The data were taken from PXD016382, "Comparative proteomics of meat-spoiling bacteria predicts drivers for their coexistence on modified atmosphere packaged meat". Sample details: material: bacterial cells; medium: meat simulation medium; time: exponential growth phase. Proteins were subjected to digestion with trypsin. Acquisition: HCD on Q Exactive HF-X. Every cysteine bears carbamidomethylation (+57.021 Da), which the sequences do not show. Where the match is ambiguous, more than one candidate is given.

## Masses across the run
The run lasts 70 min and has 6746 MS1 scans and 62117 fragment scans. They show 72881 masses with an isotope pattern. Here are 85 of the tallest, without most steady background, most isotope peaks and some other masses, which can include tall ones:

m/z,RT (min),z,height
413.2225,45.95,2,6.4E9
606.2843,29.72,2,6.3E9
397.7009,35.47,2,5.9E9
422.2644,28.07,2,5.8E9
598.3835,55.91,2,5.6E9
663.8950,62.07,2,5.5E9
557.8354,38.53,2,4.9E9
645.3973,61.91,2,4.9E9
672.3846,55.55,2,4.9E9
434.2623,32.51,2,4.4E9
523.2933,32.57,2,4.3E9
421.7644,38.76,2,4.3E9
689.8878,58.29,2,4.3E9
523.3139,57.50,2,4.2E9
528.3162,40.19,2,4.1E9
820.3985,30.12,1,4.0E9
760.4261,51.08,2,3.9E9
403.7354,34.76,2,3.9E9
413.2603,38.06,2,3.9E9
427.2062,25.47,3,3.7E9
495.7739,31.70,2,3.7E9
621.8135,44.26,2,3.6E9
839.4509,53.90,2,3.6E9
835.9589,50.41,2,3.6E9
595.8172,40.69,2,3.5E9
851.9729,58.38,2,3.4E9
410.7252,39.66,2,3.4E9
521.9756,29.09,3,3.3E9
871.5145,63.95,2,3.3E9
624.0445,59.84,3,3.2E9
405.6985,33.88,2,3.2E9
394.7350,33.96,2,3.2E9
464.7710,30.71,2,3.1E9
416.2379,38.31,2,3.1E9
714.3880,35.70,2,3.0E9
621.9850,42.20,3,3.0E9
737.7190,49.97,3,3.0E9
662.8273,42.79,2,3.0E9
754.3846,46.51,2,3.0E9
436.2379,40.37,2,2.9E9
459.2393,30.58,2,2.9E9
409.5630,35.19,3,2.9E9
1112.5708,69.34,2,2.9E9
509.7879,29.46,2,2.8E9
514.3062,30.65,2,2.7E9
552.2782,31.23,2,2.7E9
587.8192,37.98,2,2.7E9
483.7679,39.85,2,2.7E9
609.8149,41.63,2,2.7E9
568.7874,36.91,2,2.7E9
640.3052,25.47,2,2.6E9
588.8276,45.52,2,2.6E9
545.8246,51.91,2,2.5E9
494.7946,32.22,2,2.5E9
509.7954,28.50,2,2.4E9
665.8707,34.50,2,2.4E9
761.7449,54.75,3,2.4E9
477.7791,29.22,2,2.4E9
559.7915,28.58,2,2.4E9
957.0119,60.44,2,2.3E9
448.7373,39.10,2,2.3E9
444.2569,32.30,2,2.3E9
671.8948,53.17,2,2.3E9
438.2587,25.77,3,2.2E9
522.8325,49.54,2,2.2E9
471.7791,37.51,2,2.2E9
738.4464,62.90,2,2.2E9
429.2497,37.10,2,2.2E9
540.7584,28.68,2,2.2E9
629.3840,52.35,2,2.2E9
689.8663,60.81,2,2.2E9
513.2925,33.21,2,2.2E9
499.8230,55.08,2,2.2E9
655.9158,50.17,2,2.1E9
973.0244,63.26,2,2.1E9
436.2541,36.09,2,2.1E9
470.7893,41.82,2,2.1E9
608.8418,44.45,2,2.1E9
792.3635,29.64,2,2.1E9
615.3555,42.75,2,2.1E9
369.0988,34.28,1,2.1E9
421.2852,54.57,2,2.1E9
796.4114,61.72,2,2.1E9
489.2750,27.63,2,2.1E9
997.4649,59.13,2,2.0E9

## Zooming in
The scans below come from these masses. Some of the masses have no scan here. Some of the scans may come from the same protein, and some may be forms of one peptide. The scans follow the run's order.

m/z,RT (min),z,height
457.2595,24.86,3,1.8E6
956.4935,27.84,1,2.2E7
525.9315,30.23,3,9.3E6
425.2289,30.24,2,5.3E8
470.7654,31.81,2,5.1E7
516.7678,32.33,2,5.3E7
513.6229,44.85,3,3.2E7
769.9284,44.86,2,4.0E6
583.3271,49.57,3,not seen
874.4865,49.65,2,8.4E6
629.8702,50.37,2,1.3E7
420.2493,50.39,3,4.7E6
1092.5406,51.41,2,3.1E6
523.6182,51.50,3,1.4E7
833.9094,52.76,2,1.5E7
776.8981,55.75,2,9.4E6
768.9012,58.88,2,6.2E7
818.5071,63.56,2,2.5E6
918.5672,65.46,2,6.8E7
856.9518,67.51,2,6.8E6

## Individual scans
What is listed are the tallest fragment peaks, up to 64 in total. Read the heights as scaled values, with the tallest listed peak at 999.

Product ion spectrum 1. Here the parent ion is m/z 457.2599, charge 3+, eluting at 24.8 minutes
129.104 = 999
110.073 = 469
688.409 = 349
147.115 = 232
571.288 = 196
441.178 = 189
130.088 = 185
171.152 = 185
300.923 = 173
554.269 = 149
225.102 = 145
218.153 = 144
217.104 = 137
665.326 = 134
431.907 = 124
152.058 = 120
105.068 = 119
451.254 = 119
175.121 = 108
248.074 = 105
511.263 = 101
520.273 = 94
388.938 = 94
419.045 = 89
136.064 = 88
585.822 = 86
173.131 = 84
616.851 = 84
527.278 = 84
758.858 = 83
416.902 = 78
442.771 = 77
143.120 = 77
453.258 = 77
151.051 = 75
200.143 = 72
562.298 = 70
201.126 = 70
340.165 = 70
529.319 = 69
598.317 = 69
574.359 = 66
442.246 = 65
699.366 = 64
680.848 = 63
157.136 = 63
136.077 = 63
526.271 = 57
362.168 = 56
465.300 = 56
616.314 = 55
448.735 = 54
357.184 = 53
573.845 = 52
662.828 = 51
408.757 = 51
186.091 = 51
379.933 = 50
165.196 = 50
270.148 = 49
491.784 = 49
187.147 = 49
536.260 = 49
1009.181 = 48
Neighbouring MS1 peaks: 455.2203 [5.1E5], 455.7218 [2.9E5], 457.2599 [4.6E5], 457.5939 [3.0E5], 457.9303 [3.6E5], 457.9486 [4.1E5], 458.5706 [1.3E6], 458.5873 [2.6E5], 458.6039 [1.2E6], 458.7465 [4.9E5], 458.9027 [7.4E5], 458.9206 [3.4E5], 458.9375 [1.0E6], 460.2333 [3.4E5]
Fragment annotation: [(110.073, "immonium H"), (129.104, "y1-H2O"), (130.088, "y1-NH3"), (147.115, "y1"), (186.091, "int. GGA"), (200.143, "y2-H2O"), (201.126, "y2-NH3"), (218.153, "y2"), (225.102, "b2"), (408.757, "y9^2"), (441.178, "b4"), (451.254, "p-H2O^3"), (465.300, "y10^2"), (511.263, "b11-H2O^2"), (520.273, "b11^2"), (526.271, "a5"), (554.269, "b5"), (574.359, "y6"), (616.851, "y13^2"), (688.409, "y8")]
Proposed sequence: HSSELKGGAATIAK - 99%
From: 1-acyl-sn-glycerol-3-phosphate acyltransferase (CKN69_09345, A0A2R7ZZN4)

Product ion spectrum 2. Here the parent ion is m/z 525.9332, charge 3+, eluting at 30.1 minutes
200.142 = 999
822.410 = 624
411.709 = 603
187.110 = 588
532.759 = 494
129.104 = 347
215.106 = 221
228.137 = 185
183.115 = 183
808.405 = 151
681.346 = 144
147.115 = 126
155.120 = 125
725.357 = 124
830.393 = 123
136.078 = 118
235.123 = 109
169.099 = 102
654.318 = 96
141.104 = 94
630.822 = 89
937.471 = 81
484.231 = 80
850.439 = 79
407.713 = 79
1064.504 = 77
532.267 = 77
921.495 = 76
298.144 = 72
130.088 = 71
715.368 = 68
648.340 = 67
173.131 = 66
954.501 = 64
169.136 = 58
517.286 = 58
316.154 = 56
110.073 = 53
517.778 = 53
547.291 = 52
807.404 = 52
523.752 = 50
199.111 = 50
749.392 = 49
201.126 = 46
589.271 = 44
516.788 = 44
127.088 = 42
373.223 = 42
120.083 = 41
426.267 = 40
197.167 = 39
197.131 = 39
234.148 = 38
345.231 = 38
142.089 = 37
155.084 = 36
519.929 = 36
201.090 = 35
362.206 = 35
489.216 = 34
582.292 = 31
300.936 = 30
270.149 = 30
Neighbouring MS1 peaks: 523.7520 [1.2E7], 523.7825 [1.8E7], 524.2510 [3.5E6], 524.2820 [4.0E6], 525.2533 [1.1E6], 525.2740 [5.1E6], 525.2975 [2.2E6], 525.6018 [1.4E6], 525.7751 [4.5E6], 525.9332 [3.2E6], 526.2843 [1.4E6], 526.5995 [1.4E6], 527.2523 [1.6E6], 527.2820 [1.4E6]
Fragment annotation: no assignments
Proposed sequence: none found

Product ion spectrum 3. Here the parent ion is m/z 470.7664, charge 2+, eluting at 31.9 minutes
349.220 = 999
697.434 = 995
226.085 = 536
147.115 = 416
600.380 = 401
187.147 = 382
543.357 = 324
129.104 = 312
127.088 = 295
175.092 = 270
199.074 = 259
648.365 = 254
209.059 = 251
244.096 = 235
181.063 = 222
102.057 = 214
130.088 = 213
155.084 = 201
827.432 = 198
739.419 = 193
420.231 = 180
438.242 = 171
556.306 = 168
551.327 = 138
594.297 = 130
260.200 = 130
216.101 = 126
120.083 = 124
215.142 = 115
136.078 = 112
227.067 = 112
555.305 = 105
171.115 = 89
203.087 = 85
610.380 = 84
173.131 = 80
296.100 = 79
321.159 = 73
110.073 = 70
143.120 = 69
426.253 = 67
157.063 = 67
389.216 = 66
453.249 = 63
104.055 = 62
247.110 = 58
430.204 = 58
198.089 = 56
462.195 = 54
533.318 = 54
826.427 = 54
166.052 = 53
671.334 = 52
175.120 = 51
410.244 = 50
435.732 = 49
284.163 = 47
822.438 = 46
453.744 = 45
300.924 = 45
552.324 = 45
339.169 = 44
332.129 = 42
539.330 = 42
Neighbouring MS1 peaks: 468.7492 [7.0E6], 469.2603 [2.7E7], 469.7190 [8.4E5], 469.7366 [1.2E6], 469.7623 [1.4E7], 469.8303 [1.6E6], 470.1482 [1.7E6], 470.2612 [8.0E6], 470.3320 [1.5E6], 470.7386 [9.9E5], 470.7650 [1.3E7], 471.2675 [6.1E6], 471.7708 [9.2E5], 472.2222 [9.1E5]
Fragment annotation: [(102.057, "a1"), (127.088, "int. PG-CO"), (129.104, "y1-H2O"), (130.088, "y1-NH3"), (147.115, "y1"), (155.084, "int. PG"), (215.142, "y4-NH3^2"), (216.101, "a2"), (226.085, "b2-H2O"), (227.067, "b2-NH3"), (244.096, "b2"), (260.200, "y2"), (284.163, "int. PSV"), (339.169, "int. PGPS"), (349.220, "y7^2"), (438.242, "int. PGPSV"), (543.357, "y5"), (551.327, "int. PGPSVI"), (600.380, "y6"), (697.434, "y7")]
Proposed sequence: ENPGPSVIK - 99%
From: 1-acyl-sn-glycerol-3-phosphate acyltransferase (CKN69_09345, A0A2R7ZZN4)

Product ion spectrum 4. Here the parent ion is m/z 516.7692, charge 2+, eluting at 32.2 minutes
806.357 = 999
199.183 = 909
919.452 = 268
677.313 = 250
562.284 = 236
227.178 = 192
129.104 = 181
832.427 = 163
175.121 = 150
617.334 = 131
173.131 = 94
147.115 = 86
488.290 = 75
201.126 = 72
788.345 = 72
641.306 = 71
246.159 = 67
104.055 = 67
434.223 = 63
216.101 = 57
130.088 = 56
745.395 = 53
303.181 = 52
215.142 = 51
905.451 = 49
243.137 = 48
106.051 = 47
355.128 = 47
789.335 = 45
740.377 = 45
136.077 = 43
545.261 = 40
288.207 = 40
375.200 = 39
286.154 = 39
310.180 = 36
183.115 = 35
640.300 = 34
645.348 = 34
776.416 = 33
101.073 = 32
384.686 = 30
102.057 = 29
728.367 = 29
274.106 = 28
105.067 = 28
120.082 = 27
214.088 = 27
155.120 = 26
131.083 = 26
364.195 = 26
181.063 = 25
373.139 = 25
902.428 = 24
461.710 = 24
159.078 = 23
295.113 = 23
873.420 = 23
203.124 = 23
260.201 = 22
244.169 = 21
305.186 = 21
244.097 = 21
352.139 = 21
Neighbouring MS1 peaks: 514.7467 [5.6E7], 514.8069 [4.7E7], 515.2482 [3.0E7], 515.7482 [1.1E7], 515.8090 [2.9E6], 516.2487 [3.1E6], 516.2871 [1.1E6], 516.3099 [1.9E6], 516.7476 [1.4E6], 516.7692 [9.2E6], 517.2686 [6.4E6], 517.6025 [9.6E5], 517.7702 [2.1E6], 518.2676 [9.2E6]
Fragment annotation: [(101.073, "immonium Q"), (102.057, "immonium E"), (104.055, "immonium M"), (175.121, "y1"), (199.183, "a2"), (215.142, "int. IE-CO"), (216.101, "int. DQ-CO"), (227.178, "b2"), (243.137, "int. IE"), (244.097, "int. DQ"), (286.154, "y2-NH3"), (303.181, "y2"), (355.128, "int. EDQ-H2O"), (373.139, "int. EDQ"), (434.223, "y3"), (545.261, "y4-NH3"), (562.284, "y4"), (677.313, "y5"), (788.345, "y6-H2O"), (789.335, "y6-NH3"), (806.357, "y6")]
Proposed sequence: LIEDQMQR - 99%
From: 1-acyl-sn-glycerol-3-phosphate acyltransferase (CKN69_09345, A0A2R7ZZN4)

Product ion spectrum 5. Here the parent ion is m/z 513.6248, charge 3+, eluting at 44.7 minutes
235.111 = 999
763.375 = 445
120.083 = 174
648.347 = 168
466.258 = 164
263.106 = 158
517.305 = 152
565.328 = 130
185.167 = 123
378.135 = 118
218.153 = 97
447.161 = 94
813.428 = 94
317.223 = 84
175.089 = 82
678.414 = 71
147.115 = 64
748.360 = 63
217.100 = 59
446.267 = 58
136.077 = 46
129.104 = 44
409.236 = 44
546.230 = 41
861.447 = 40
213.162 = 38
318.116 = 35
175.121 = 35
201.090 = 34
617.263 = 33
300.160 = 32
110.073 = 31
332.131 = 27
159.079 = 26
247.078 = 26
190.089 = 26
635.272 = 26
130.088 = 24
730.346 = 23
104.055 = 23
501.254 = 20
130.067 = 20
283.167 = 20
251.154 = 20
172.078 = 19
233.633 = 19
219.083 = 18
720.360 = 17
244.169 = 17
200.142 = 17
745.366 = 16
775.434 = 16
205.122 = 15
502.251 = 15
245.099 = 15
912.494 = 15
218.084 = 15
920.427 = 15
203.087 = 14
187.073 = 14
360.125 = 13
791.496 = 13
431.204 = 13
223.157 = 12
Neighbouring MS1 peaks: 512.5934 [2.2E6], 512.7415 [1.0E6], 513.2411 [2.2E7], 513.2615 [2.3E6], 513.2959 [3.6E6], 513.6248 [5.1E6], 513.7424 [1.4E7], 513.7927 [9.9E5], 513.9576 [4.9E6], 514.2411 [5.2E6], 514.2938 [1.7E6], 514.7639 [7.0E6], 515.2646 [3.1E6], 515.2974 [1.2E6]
Fragment annotation: [(110.073, "immonium H"), (136.077, "immonium Y"), (175.121, "y1"), (205.122, "y3^2"), (233.633, "y4^2"), (283.167, "y5^2"), (409.236, "y3"), (466.258, "y4"), (565.328, "y5"), (678.414, "y6"), (720.360, "a7"), (730.346, "b7-H2O"), (748.360, "b7"), (791.496, "y7"), (861.447, "b8")]
Proposed sequence: IPTEGSYILVGPHR - 90%
From: 1-acyl-sn-glycerol-3-phosphate acyltransferase (CKN69_09345, A0A2R7ZZN4)
Probable second peptide in the scan: DFDMAEVAK (2+), giving y1 147.115, y2 218.153, b2 263.106, y3 317.223, b3 378.135, y4 446.267, y5 517.305, y6 648.347, y7 763.375

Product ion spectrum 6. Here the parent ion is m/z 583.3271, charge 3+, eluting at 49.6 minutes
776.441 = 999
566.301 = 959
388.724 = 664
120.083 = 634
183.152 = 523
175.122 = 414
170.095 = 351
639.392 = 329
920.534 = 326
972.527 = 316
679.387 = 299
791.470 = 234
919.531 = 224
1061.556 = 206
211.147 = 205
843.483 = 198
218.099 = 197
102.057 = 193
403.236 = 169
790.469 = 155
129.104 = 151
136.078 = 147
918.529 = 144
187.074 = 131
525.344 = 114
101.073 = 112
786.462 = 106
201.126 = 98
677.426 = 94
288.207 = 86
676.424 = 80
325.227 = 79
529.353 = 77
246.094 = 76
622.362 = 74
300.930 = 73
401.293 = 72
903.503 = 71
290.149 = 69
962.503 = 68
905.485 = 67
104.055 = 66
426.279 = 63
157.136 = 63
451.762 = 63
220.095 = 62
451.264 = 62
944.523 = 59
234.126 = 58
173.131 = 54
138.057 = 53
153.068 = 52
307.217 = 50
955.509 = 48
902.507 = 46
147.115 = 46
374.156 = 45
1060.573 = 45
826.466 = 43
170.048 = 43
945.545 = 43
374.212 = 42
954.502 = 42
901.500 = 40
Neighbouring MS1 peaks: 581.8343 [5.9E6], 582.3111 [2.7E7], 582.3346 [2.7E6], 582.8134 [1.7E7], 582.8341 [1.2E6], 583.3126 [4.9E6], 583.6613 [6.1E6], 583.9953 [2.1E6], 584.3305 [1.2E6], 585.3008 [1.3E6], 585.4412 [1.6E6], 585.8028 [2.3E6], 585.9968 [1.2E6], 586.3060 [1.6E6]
Fragment annotation: [(102.057, "immonium E"), (120.083, "immonium F"), (136.078, "immonium Y"), (173.131, "int. VT-CO"), (175.122, "y1"), (183.152, "int. PI-CO"), (187.074, "int. GE"), (201.126, "int. VT"), (211.147, "int. PI"), (290.149, "y2"), (307.217, "b3-H2O"), (325.227, "b3"), (374.212, "int. PIY"), (388.724, "y6^2"), (403.236, "y3"), (426.279, "b4"), (525.344, "b5"), (566.301, "y4"), (622.362, "b6-NH3"), (639.392, "b6"), (679.387, "y5"), (776.441, "y6"), (786.462, "b7"), (843.483, "b8"), (905.485, "y7"), (955.509, "b9-NH3"), (962.503, "y8"), (972.527, "b9")]
Proposed sequence: KPVTVNFGEPIYIDR - 99%
From: 1-acyl-sn-glycerol-3-phosphate acyltransferase (CKN69_09345, A0A2R7ZZN4)
Probable second peptide in the scan: NMQNFQLLR (2+), giving b2 246.094, y2 288.207, b3 374.156, y3 401.293, y4 529.353, y5 676.424, y6 790.469, y7 918.529

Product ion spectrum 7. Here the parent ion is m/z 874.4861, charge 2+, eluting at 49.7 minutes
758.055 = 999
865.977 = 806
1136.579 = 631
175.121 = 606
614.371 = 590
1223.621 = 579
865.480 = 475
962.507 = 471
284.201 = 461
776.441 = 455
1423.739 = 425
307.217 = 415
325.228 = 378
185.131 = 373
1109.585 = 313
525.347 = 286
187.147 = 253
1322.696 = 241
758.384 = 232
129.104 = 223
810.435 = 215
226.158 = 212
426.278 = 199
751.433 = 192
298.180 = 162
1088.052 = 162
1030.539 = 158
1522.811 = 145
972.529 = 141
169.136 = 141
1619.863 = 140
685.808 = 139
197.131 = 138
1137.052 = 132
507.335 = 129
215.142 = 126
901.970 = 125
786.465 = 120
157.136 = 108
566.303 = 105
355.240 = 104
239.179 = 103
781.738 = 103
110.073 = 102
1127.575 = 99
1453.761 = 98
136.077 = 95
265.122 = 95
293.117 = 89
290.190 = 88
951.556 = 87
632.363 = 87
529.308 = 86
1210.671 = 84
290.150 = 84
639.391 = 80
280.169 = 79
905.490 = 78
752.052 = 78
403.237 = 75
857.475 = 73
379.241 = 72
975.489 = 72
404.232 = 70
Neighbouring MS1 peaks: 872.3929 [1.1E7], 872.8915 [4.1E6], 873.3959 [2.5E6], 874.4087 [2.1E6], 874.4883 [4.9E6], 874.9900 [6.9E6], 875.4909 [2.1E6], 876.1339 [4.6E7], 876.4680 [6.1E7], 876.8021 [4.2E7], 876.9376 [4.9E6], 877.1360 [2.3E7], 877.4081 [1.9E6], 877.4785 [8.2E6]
Same neutral mass as scan 6, in a different charge state and at about the same time. The peaks in common include scan 6's b9, y1, y2, y3, y4, y6, y7 and y8.
Fragment annotation: [(136.077, "immonium Y"), (169.136, "int. PV-CO"), (175.121, "y1"), (197.131, "int. PV"), (226.158, "b2"), (280.169, "int. PVT-H2O"), (290.150, "y2"), (298.180, "int. PVT"), (307.217, "b3-H2O"), (325.228, "b3"), (403.237, "y3"), (426.278, "b4"), (507.335, "b5-H2O"), (525.347, "b5"), (566.303, "y4"), (639.391, "b6"), (776.441, "y6"), (786.465, "b7"), (810.435, "y14^2"), (865.480, "p-H2O^2"), (865.977, "p-NH3^2"), (905.490, "y7"), (962.507, "y8"), (972.529, "b9"), (1109.585, "y9"), (1223.621, "y10"), (1322.696, "y11"), (1423.739, "y12"), (1522.811, "y13"), (1619.863, "y14")]
Proposed sequence: KPVTVNFGEPIYIDR - 99%
From: 1-acyl-sn-glycerol-3-phosphate acyltransferase (CKN69_09345, A0A2R7ZZN4)

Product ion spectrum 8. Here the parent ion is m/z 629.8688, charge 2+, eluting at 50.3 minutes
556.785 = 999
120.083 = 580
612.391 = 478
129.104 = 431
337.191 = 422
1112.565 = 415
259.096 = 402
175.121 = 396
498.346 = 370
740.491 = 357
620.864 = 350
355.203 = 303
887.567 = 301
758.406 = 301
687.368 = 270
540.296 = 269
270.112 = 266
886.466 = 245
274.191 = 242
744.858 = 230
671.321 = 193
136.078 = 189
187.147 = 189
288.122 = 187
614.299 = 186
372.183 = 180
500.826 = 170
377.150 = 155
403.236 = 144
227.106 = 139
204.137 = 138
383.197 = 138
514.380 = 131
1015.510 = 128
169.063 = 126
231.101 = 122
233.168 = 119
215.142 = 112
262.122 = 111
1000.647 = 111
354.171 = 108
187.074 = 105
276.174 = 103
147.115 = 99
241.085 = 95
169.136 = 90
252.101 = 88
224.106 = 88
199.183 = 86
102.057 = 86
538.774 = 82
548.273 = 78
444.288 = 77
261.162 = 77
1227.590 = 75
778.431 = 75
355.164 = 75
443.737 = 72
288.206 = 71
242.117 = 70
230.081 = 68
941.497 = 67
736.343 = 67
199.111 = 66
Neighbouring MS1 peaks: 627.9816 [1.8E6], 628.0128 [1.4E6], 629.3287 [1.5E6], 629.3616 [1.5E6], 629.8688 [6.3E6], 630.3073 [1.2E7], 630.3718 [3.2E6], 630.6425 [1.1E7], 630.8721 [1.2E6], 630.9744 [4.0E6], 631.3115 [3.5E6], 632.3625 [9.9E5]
Fragment annotation: [(102.057, "a1"), (120.083, "immonium F"), (175.121, "y1"), (231.101, "a2"), (241.085, "b2-H2O"), (259.096, "b2"), (288.206, "y2"), (354.171, "b3-H2O"), (372.183, "b3"), (498.346, "y4"), (500.826, "y8^2"), (612.391, "y5"), (620.864, "p-H2O^2"), (740.491, "y6"), (887.567, "y7"), (1000.647, "y8")]
Proposed sequence: EELFKNPLLR - 99%
From: 1-acyl-sn-glycerol-3-phosphate acyltransferase (CKN69_09345, A0A2R7ZZN4)
Probable second peptide in the scan: EGTIFNDPEQAFHEVR (3+), giving b2 187.074, y2 274.191, b3 288.122, y3 403.236, y4 540.296, y5 687.368, y6 758.406, y7 886.466, y8 1015.510, y9 1112.565, y10 1227.590

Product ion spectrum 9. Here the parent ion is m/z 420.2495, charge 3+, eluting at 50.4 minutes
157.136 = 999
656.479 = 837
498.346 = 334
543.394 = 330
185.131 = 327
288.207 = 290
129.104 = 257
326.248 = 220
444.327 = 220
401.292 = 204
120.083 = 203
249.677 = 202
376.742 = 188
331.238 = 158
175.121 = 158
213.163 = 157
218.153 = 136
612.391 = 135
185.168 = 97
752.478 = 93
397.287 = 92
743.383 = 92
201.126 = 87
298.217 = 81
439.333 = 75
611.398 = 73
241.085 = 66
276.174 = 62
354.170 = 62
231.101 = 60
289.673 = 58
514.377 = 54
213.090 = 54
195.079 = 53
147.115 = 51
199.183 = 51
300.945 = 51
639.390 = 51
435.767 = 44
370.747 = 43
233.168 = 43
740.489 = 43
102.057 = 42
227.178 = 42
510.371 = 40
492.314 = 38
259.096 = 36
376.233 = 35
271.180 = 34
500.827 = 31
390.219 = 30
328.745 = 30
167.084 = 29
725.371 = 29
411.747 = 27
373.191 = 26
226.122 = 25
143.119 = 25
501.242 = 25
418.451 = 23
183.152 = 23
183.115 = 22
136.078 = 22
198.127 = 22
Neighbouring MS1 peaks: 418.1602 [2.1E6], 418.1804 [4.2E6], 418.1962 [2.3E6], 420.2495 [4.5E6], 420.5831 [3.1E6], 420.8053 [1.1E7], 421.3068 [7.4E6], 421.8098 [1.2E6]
Same neutral mass as scan 8, at another charge and at about the same time. Shared peaks include that scan's b2, y1, y2, y4, y5, y6 and y8^2.
Fragment annotation: [(102.057, "a1"), (120.083, "immonium F"), (175.121, "y1"), (231.101, "a2"), (241.085, "b2-H2O"), (249.677, "y4^2"), (259.096, "b2"), (271.180, "y2-NH3"), (288.207, "y2"), (354.170, "b3-H2O"), (370.747, "y6^2"), (390.219, "int. FKN"), (401.292, "y3"), (435.767, "y7-NH3^2"), (492.314, "y8-NH3^2"), (498.346, "y4"), (500.827, "y8^2"), (501.242, "b4-H2O"), (612.391, "y5"), (740.489, "y6"), (743.383, "b6-H2O")]
Proposed sequence: EELFKNPLLR - 99%
From: 1-acyl-sn-glycerol-3-phosphate acyltransferase (CKN69_09345, A0A2R7ZZN4)
Probable second peptide in the scan: AIIVIIAK (2+), giving y1 147.115, b2 185.131, y2 218.153, b3 298.217, y3 331.238, b4 397.287, y4 444.327, b5 510.371, y5 543.394, y6 656.479

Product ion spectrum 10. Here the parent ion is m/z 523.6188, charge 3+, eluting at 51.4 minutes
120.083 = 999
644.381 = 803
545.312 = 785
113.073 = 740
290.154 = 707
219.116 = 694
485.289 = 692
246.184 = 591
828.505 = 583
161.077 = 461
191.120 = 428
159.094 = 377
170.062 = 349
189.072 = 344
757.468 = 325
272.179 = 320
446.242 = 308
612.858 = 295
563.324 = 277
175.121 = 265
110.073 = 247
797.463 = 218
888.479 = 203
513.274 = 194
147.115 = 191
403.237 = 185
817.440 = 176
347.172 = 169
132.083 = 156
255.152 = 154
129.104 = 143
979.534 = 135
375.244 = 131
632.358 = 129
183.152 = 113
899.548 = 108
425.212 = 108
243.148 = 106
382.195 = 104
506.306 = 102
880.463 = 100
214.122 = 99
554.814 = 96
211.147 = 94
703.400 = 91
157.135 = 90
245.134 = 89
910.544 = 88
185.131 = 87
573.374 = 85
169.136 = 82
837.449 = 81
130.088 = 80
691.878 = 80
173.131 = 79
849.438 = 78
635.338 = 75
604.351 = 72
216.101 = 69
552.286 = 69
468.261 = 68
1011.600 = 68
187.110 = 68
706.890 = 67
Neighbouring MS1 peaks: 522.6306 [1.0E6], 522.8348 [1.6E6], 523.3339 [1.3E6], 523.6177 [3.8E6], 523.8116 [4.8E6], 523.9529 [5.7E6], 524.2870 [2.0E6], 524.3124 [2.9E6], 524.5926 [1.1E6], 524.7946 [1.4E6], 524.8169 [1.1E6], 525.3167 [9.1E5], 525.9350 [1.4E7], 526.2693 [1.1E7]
Fragment annotation: [(110.073, "immonium H"), (120.083, "immonium F"), (159.094, "immonium W"), (175.121, "y1"), (243.148, "y4^2"), (272.179, "a2"), (382.195, "int. MLH"), (425.212, "b7-NH3^2"), (468.261, "y4-NH3"), (485.289, "y4"), (513.274, "y9^2"), (632.358, "y5"), (635.338, "y11^2"), (691.878, "y12^2"), (703.400, "y6"), (817.440, "y7"), (888.479, "y8")]
Proposed sequence: WIMLHANAFPVNR - 99%
From: 1-acyl-sn-glycerol-3-phosphate acyltransferase (CKN69_09345, A0A2R7ZZN4)
Probable second peptide in the scan: FAALVVVGDR (2+), giving b2 219.116, b3 290.154, y3 347.172, b4 403.237, y4 446.242, y5 545.312, y6 644.381, b8 757.468, y8 828.505, y9 899.548

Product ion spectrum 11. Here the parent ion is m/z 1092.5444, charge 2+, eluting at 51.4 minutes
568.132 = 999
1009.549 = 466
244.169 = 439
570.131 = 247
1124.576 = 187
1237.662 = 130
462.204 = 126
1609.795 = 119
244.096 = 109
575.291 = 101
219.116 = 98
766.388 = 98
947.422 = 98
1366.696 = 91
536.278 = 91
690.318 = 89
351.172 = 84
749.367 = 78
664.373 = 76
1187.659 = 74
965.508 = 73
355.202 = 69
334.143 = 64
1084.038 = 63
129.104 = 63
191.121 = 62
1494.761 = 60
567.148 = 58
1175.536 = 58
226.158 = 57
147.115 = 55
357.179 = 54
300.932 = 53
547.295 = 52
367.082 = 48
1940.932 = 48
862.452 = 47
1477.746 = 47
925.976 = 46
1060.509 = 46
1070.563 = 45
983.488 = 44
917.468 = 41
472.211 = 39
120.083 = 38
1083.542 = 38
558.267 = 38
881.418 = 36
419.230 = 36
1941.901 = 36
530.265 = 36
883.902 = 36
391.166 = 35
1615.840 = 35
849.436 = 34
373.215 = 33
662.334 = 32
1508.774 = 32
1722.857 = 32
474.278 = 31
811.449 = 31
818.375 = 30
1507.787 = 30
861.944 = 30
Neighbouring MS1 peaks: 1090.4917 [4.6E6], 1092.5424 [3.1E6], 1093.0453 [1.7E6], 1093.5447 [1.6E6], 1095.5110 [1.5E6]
Fragment annotation: [(120.083, "immonium F"), (129.104, "y1-H2O"), (147.115, "y1"), (191.121, "a2"), (219.116, "b2"), (226.158, "y2-H2O"), (244.096, "int. DQ"), (244.169, "y2"), (334.143, "b3"), (355.202, "y3-H2O"), (357.179, "int. DQL"), (373.215, "y3"), (391.166, "int. FDQ"), (462.204, "b4"), (472.211, "int. DQLD"), (474.278, "int. PTFK"), (536.278, "y4"), (547.295, "a5"), (558.267, "b5-NH3"), (575.291, "b5"), (664.373, "y5"), (690.318, "b6"), (766.388, "int. PTFKYE"), (811.449, "y6"), (818.375, "b7"), (861.944, "y14^2"), (862.452, "y14^2 13C"), (917.468, "y15-NH3^2"), (925.976, "y15^2"), (947.422, "b8"), (983.488, "y16^2"), (1009.549, "y8"), (1060.509, "b9"), (1083.542, "p-H2O^2"), (1084.038, "p-NH3^2"), (1124.576, "y9"), (1175.536, "b10"), (1237.662, "y10"), (1366.696, "y11"), (1477.746, "y12-NH3"), (1494.761, "y12"), (1609.795, "y13")]
Proposed sequence: AFDQLDQEIDPTFKYEPK - 99%
From: 1-acyl-sn-glycerol-3-phosphate acyltransferase (CKN69_09345, A0A2R7ZZN4)

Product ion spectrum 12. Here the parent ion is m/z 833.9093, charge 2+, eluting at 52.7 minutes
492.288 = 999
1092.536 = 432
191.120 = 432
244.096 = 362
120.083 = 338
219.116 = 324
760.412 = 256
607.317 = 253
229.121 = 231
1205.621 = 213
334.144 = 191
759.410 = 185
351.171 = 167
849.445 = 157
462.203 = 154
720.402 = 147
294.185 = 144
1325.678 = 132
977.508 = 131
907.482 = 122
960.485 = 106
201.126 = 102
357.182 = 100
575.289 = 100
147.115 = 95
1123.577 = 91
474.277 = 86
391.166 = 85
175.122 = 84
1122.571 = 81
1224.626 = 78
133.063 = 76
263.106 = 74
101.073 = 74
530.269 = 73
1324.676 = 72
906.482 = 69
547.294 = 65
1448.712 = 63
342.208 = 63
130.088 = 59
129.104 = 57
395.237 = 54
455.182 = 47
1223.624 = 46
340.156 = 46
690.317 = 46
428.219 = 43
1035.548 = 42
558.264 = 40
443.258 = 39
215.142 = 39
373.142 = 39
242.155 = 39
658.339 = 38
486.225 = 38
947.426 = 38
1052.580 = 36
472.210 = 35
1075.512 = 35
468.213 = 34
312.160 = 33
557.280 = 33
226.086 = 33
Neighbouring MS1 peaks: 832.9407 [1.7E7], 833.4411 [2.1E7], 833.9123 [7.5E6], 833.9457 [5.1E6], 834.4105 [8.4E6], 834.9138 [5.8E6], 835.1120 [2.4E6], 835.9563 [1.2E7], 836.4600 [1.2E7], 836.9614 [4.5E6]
Compared with scan 11, this peptide measures about 517.27 Da lighter. The peaks in common include that scan's b2, b3, b4, b5, b6, b8 and y1. Moved by the same mass: scan 11's y6 to 294.185 (y2 here), y8 to 492.288 (y4 here), y9 to 607.317 (y5 here), y10 to 720.402 (y6 here), y11 to 849.445 (y7 here).
Fragment annotation: [(101.073, "immonium Q"), (120.083, "immonium F"), (129.104, "y1-H2O"), (130.088, "y1-NH3"), (147.115, "y1"), (191.120, "a2"), (219.116, "b2"), (242.155, "int. QL"), (244.096, "int. DQ"), (263.106, "int. FD"), (294.185, "y2"), (334.144, "b3"), (357.182, "int. DQL"), (373.142, "int. DQE"), (391.166, "int. FDQ"), (395.237, "y3"), (462.203, "b4"), (472.210, "int. DQLD"), (474.277, "y4-H2O"), (486.225, "int. LDQE"), (492.288, "y4"), (547.294, "a5"), (557.280, "b5-H2O"), (558.264, "b5-NH3"), (575.289, "b5"), (607.317, "y5"), (658.339, "y11-H2O^2"), (690.317, "b6"), (720.402, "y6"), (849.445, "y7"), (947.426, "b8"), (960.485, "y8-NH3"), (977.508, "y8"), (1075.512, "y9-NH3"), (1092.536, "y9"), (1205.621, "y10"), (1448.712, "y12")]
Proposed sequence: AFDQLDQEIDPTFK - 90%
From: 1-acyl-sn-glycerol-3-phosphate acyltransferase (CKN69_09345, A0A2R7ZZN4)
Probable second peptide in the scan: DLITTSQFPGTTLDR (2+), giving y1 175.122, b2 229.121, b3 342.208, b4 443.258, y7 759.410, y8 906.482

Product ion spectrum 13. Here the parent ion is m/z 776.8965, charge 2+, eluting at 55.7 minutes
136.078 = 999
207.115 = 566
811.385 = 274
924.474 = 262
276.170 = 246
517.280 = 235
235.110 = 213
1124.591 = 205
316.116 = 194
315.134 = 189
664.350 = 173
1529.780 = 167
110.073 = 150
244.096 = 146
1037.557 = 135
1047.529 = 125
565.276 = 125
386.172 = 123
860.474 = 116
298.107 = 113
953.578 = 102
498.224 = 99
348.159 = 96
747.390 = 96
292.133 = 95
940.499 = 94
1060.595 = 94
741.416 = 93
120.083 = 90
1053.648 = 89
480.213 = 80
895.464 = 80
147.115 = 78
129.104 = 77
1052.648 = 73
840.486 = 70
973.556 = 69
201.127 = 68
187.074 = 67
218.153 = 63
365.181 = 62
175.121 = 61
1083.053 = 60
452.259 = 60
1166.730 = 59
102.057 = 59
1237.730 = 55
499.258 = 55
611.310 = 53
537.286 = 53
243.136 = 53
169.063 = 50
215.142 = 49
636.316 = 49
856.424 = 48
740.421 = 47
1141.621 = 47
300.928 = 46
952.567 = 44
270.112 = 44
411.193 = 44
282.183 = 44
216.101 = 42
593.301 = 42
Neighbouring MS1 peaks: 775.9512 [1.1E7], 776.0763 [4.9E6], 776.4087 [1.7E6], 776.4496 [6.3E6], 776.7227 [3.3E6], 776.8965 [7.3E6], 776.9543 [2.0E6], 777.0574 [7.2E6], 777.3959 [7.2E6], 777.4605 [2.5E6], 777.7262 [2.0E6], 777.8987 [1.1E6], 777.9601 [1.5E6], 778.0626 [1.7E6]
Fragment annotation: [(102.057, "a1"), (120.083, "immonium F"), (169.063, "b2-H2O"), (175.121, "y1"), (187.074, "b2"), (276.170, "y2"), (298.107, "b3-H2O"), (316.116, "b3"), (411.193, "b4-H2O"), (498.224, "b5-H2O"), (517.280, "y5"), (611.310, "b6-H2O"), (664.350, "y6"), (747.390, "y7-CH4SO"), (811.385, "y7"), (860.474, "y8-CH4SO"), (924.474, "y8"), (973.556, "y9-CH4SO"), (1037.557, "y9"), (1060.595, "y10-CH4SO"), (1124.591, "y10")]
Proposed sequence: EGELSLIM[Oxidation]FPSGTR - 99%
From: 1-acyl-sn-glycerol-3-phosphate acyltransferase (CKN69_09345, A0A2R7ZZN4)
Probable second peptide in the scan: YAGADAIHPGYGFLSENLSFAK (3+), giving y1 147.115, y2 218.153, b2 235.110, b3 292.133, y4 452.259, y8 895.464, y14 1529.780

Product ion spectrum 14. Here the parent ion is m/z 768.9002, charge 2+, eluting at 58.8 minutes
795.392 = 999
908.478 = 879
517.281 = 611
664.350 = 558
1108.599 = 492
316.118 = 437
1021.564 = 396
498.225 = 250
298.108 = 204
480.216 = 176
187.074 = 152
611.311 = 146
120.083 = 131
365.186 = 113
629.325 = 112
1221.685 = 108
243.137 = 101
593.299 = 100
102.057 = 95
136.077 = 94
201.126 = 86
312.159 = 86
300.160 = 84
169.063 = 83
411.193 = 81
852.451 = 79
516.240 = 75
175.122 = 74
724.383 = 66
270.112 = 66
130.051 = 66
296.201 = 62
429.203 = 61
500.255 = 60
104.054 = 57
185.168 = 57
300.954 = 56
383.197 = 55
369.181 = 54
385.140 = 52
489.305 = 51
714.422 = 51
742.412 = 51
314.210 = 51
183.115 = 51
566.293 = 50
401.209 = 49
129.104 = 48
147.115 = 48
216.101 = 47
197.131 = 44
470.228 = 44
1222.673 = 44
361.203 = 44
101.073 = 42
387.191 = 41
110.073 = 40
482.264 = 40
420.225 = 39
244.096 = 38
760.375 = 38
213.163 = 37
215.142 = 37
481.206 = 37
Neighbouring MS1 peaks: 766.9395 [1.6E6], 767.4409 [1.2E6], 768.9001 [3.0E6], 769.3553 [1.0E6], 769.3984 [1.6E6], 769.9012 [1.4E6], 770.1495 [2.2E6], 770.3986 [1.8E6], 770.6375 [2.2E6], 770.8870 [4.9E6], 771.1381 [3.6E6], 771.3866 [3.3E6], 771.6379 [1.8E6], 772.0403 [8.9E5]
Against scan 13, this peptide measures about 15.99 Da lighter. Shared peaks include that scan's b2, b3, y1, y5 and y6. Moved by the same mass: that scan's y7 to 795.392, y8 to 908.478, y9 to 1021.564, y10 to 1108.599.
Fragment annotation: [(102.057, "a1"), (104.054, "immonium M"), (120.083, "immonium F"), (169.063, "b2-H2O"), (175.122, "y1"), (183.115, "int. LS-H2O"), (187.074, "b2"), (201.126, "int. LS"), (215.142, "int. EL-CO"), (243.137, "int. EL"), (296.201, "int. LSL-H2O"), (298.108, "b3-H2O"), (300.160, "int. GEL"), (314.210, "int. LSL"), (316.118, "b3"), (387.191, "int. GELS"), (401.209, "a4"), (411.193, "b4-H2O"), (420.225, "y4"), (429.203, "b4"), (498.225, "b5-H2O"), (500.255, "y5-NH3"), (516.240, "b5"), (517.281, "y5"), (611.311, "b6-H2O"), (629.325, "b6"), (664.350, "y6"), (742.412, "b7"), (795.392, "y7"), (908.478, "y8"), (1021.564, "y9"), (1108.599, "y10"), (1221.685, "y11")]
Proposed sequence: EGELSLIMFPSGTR - 99%
From: 1-acyl-sn-glycerol-3-phosphate acyltransferase (CKN69_09345, A0A2R7ZZN4)

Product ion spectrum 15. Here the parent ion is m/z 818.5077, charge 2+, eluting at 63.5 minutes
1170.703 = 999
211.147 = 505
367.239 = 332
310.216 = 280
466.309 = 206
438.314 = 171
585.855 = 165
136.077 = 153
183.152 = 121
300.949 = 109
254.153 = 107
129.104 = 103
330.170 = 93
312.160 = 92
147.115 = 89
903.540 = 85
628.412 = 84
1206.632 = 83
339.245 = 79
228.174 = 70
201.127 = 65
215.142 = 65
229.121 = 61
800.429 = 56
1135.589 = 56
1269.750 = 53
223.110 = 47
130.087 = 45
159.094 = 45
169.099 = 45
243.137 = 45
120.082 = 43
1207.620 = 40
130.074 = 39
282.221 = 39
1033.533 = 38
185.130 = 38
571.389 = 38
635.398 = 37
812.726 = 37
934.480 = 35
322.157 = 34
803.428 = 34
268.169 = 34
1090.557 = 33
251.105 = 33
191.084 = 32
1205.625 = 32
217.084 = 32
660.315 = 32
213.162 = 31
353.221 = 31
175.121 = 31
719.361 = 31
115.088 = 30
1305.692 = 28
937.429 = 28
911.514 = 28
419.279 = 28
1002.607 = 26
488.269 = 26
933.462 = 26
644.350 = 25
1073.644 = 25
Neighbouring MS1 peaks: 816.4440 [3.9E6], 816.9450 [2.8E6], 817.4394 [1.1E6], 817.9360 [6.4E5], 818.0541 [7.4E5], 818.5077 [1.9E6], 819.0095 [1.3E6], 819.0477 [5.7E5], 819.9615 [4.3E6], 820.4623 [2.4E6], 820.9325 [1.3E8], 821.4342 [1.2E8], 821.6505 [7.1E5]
Fragment annotation: [(120.082, "immonium F"), (129.104, "a2"), (130.087, "y1-NH3"), (147.115, "y1"), (169.099, "int. PA"), (183.152, "int. PL-CO"), (211.147, "int. PL"), (213.162, "int. LV"), (215.142, "int. LT"), (254.153, "b3"), (268.169, "int. VPA"), (310.216, "int. VPL"), (339.245, "a4"), (367.239, "b4"), (438.314, "a5"), (466.309, "b5"), (571.389, "y5"), (585.855, "y11^2"), (628.412, "y6"), (903.540, "y8"), (1002.607, "y9"), (1073.644, "y10"), (1170.703, "y11")]
Proposed sequence: GVPLVPAVFQGPLTIK - 99%
From: 1-acyl-sn-glycerol-3-phosphate acyltransferase (CKN69_09345, A0A2R7ZZN4)

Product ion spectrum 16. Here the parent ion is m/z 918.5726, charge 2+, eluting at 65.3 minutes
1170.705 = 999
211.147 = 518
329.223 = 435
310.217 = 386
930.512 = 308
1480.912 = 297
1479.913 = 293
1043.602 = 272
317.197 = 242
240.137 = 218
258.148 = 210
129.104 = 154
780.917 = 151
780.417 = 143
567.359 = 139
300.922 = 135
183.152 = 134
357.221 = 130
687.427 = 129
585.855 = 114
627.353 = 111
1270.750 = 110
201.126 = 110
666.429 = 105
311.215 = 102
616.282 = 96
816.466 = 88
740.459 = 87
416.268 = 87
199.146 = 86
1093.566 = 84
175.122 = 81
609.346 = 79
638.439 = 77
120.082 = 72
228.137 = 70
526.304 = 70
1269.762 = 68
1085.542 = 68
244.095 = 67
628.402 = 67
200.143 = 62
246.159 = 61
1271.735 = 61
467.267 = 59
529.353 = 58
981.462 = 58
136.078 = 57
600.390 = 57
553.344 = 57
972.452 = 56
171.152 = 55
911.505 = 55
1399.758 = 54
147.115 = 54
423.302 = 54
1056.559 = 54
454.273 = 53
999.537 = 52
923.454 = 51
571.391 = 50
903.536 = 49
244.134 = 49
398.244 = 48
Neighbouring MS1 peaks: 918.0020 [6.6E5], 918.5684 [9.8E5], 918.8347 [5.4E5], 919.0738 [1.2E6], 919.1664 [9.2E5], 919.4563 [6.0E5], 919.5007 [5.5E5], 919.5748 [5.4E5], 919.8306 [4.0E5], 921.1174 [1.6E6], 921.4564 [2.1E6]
Relative to scan 15, this peptide measures about 200.13 Da heavier. Recurring here: that scan's y1, y5, y8, y11 and y11^2. Moved by the same mass: scan 15's b3 to 454.273 (b5 here), b4 to 567.359 (b6 here), b5 to 666.429 (b7 here).
Fragment annotation: [(120.082, "immonium F"), (129.104, "y1-H2O"), (147.115, "y1"), (201.126, "b2"), (240.137, "b3-H2O"), (244.134, "int. SGV"), (258.148, "b3"), (310.217, "int. VPL"), (329.223, "a4"), (357.221, "b4"), (454.273, "b5"), (567.359, "b6"), (571.391, "y5"), (585.855, "y11^2"), (666.429, "b7"), (740.459, "y14^2"), (903.536, "y8"), (1170.705, "y11"), (1269.762, "y12"), (1479.913, "y14"), (1480.912, "y14 13C")]
Proposed sequence: LSGVPLVPAVFQGPLTIK - 90%
From: 1-acyl-sn-glycerol-3-phosphate acyltransferase (CKN69_09345, A0A2R7ZZN4)
Probable second peptide in the scan: VVAQQTPGFAGADLENLLNESALVAAR (3+), giving y1 175.122, b2 199.146, y2 246.159, y3 317.197, b4 398.244, y4 416.268, b5 526.304, y5 529.353, y6 600.390, b6 627.353, y7 687.427, y8 816.466, y9 930.512, b10 999.537, y10 1043.602, b11 1056.559

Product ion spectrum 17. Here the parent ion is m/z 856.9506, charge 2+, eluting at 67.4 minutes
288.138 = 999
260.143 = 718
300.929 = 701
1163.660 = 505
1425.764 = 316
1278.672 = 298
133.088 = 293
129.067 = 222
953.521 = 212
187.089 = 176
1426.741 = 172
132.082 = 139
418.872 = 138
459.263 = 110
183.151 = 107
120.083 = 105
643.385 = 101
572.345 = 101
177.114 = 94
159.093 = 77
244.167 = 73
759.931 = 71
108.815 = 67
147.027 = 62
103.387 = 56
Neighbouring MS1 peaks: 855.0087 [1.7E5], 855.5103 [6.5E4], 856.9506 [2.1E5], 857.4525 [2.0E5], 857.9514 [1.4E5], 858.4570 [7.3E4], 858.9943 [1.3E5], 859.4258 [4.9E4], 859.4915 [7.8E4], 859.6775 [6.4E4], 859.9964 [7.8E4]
Fragment annotation: [(120.083, "immonium F"), (129.067, "int. AG"), (159.093, "immonium W"), (244.167, "y2"), (260.143, "a2"), (288.138, "b2"), (459.263, "y5"), (572.345, "y6"), (643.385, "y7"), (953.521, "y9"), (1163.660, "y11"), (1278.672, "y12"), (1425.764, "y13")]
Proposed sequence: TWFDPIYFALAGSPK - 99%
From: 1-acyl-sn-glycerol-3-phosphate acyltransferase (CKN69_09345, A0A2R7ZZN4)

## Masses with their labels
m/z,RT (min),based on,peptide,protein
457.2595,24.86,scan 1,HSSELKGGAATIAK,1-acyl-sn-glycerol-3-phosphate acyltransferase (A0A2R7ZZN4)
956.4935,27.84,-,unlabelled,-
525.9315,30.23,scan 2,unlabelled,-
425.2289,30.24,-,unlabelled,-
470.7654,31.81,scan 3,ENPGPSVIK,1-acyl-sn-glycerol-3-phosphate acyltransferase (A0A2R7ZZN4)
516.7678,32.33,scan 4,LIEDQMQR,1-acyl-sn-glycerol-3-phosphate acyltransferase (A0A2R7ZZN4)
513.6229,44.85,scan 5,IPTEGSYILVGPHR,1-acyl-sn-glycerol-3-phosphate acyltransferase (A0A2R7ZZN4)
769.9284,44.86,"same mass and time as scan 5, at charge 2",IPTEGSYILVGPHR,1-acyl-sn-glycerol-3-phosphate acyltransferase (A0A2R7ZZN4)
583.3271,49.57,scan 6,KPVTVNFGEPIYIDR,1-acyl-sn-glycerol-3-phosphate acyltransferase (A0A2R7ZZN4)
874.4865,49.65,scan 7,KPVTVNFGEPIYIDR,1-acyl-sn-glycerol-3-phosphate acyltransferase (A0A2R7ZZN4)
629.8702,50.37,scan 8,EELFKNPLLR,1-acyl-sn-glycerol-3-phosphate acyltransferase (A0A2R7ZZN4)
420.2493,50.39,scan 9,EELFKNPLLR,1-acyl-sn-glycerol-3-phosphate acyltransferase (A0A2R7ZZN4)
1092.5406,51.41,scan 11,AFDQLDQEIDPTFKYEPK,1-acyl-sn-glycerol-3-phosphate acyltransferase (A0A2R7ZZN4)
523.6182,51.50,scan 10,WIMLHANAFPVNR,1-acyl-sn-glycerol-3-phosphate acyltransferase (A0A2R7ZZN4)
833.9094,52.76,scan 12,AFDQLDQEIDPTFK,1-acyl-sn-glycerol-3-phosphate acyltransferase (A0A2R7ZZN4)
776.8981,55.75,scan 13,EGELSLIM[Oxidation]FPSGTR,1-acyl-sn-glycerol-3-phosphate acyltransferase (A0A2R7ZZN4)
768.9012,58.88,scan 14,EGELSLIMFPSGTR,1-acyl-sn-glycerol-3-phosphate acyltransferase (A0A2R7ZZN4)
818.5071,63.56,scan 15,GVPLVPAVFQGPLTIK,1-acyl-sn-glycerol-3-phosphate acyltransferase (A0A2R7ZZN4)
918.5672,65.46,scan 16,LSGVPLVPAVFQGPLTIK,1-acyl-sn-glycerol-3-phosphate acyltransferase (A0A2R7ZZN4)
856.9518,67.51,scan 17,TWFDPIYFALAGSPK,1-acyl-sn-glycerol-3-phosphate acyltransferase (A0A2R7ZZN4)

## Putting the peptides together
- Scans 1, 3, 4, 5, 6, 7, 8, 9, 10, 11, 12, 13, 14, 15, 16 and 17: 13 peptides of 1-acyl-sn-glycerol-3-phosphate acyltransferase (CKN69_09345, A0A2R7ZZN4). These scans cover residues 29-57, 65-96, 104-149, 155-169 and 180-205 of its 206 residues.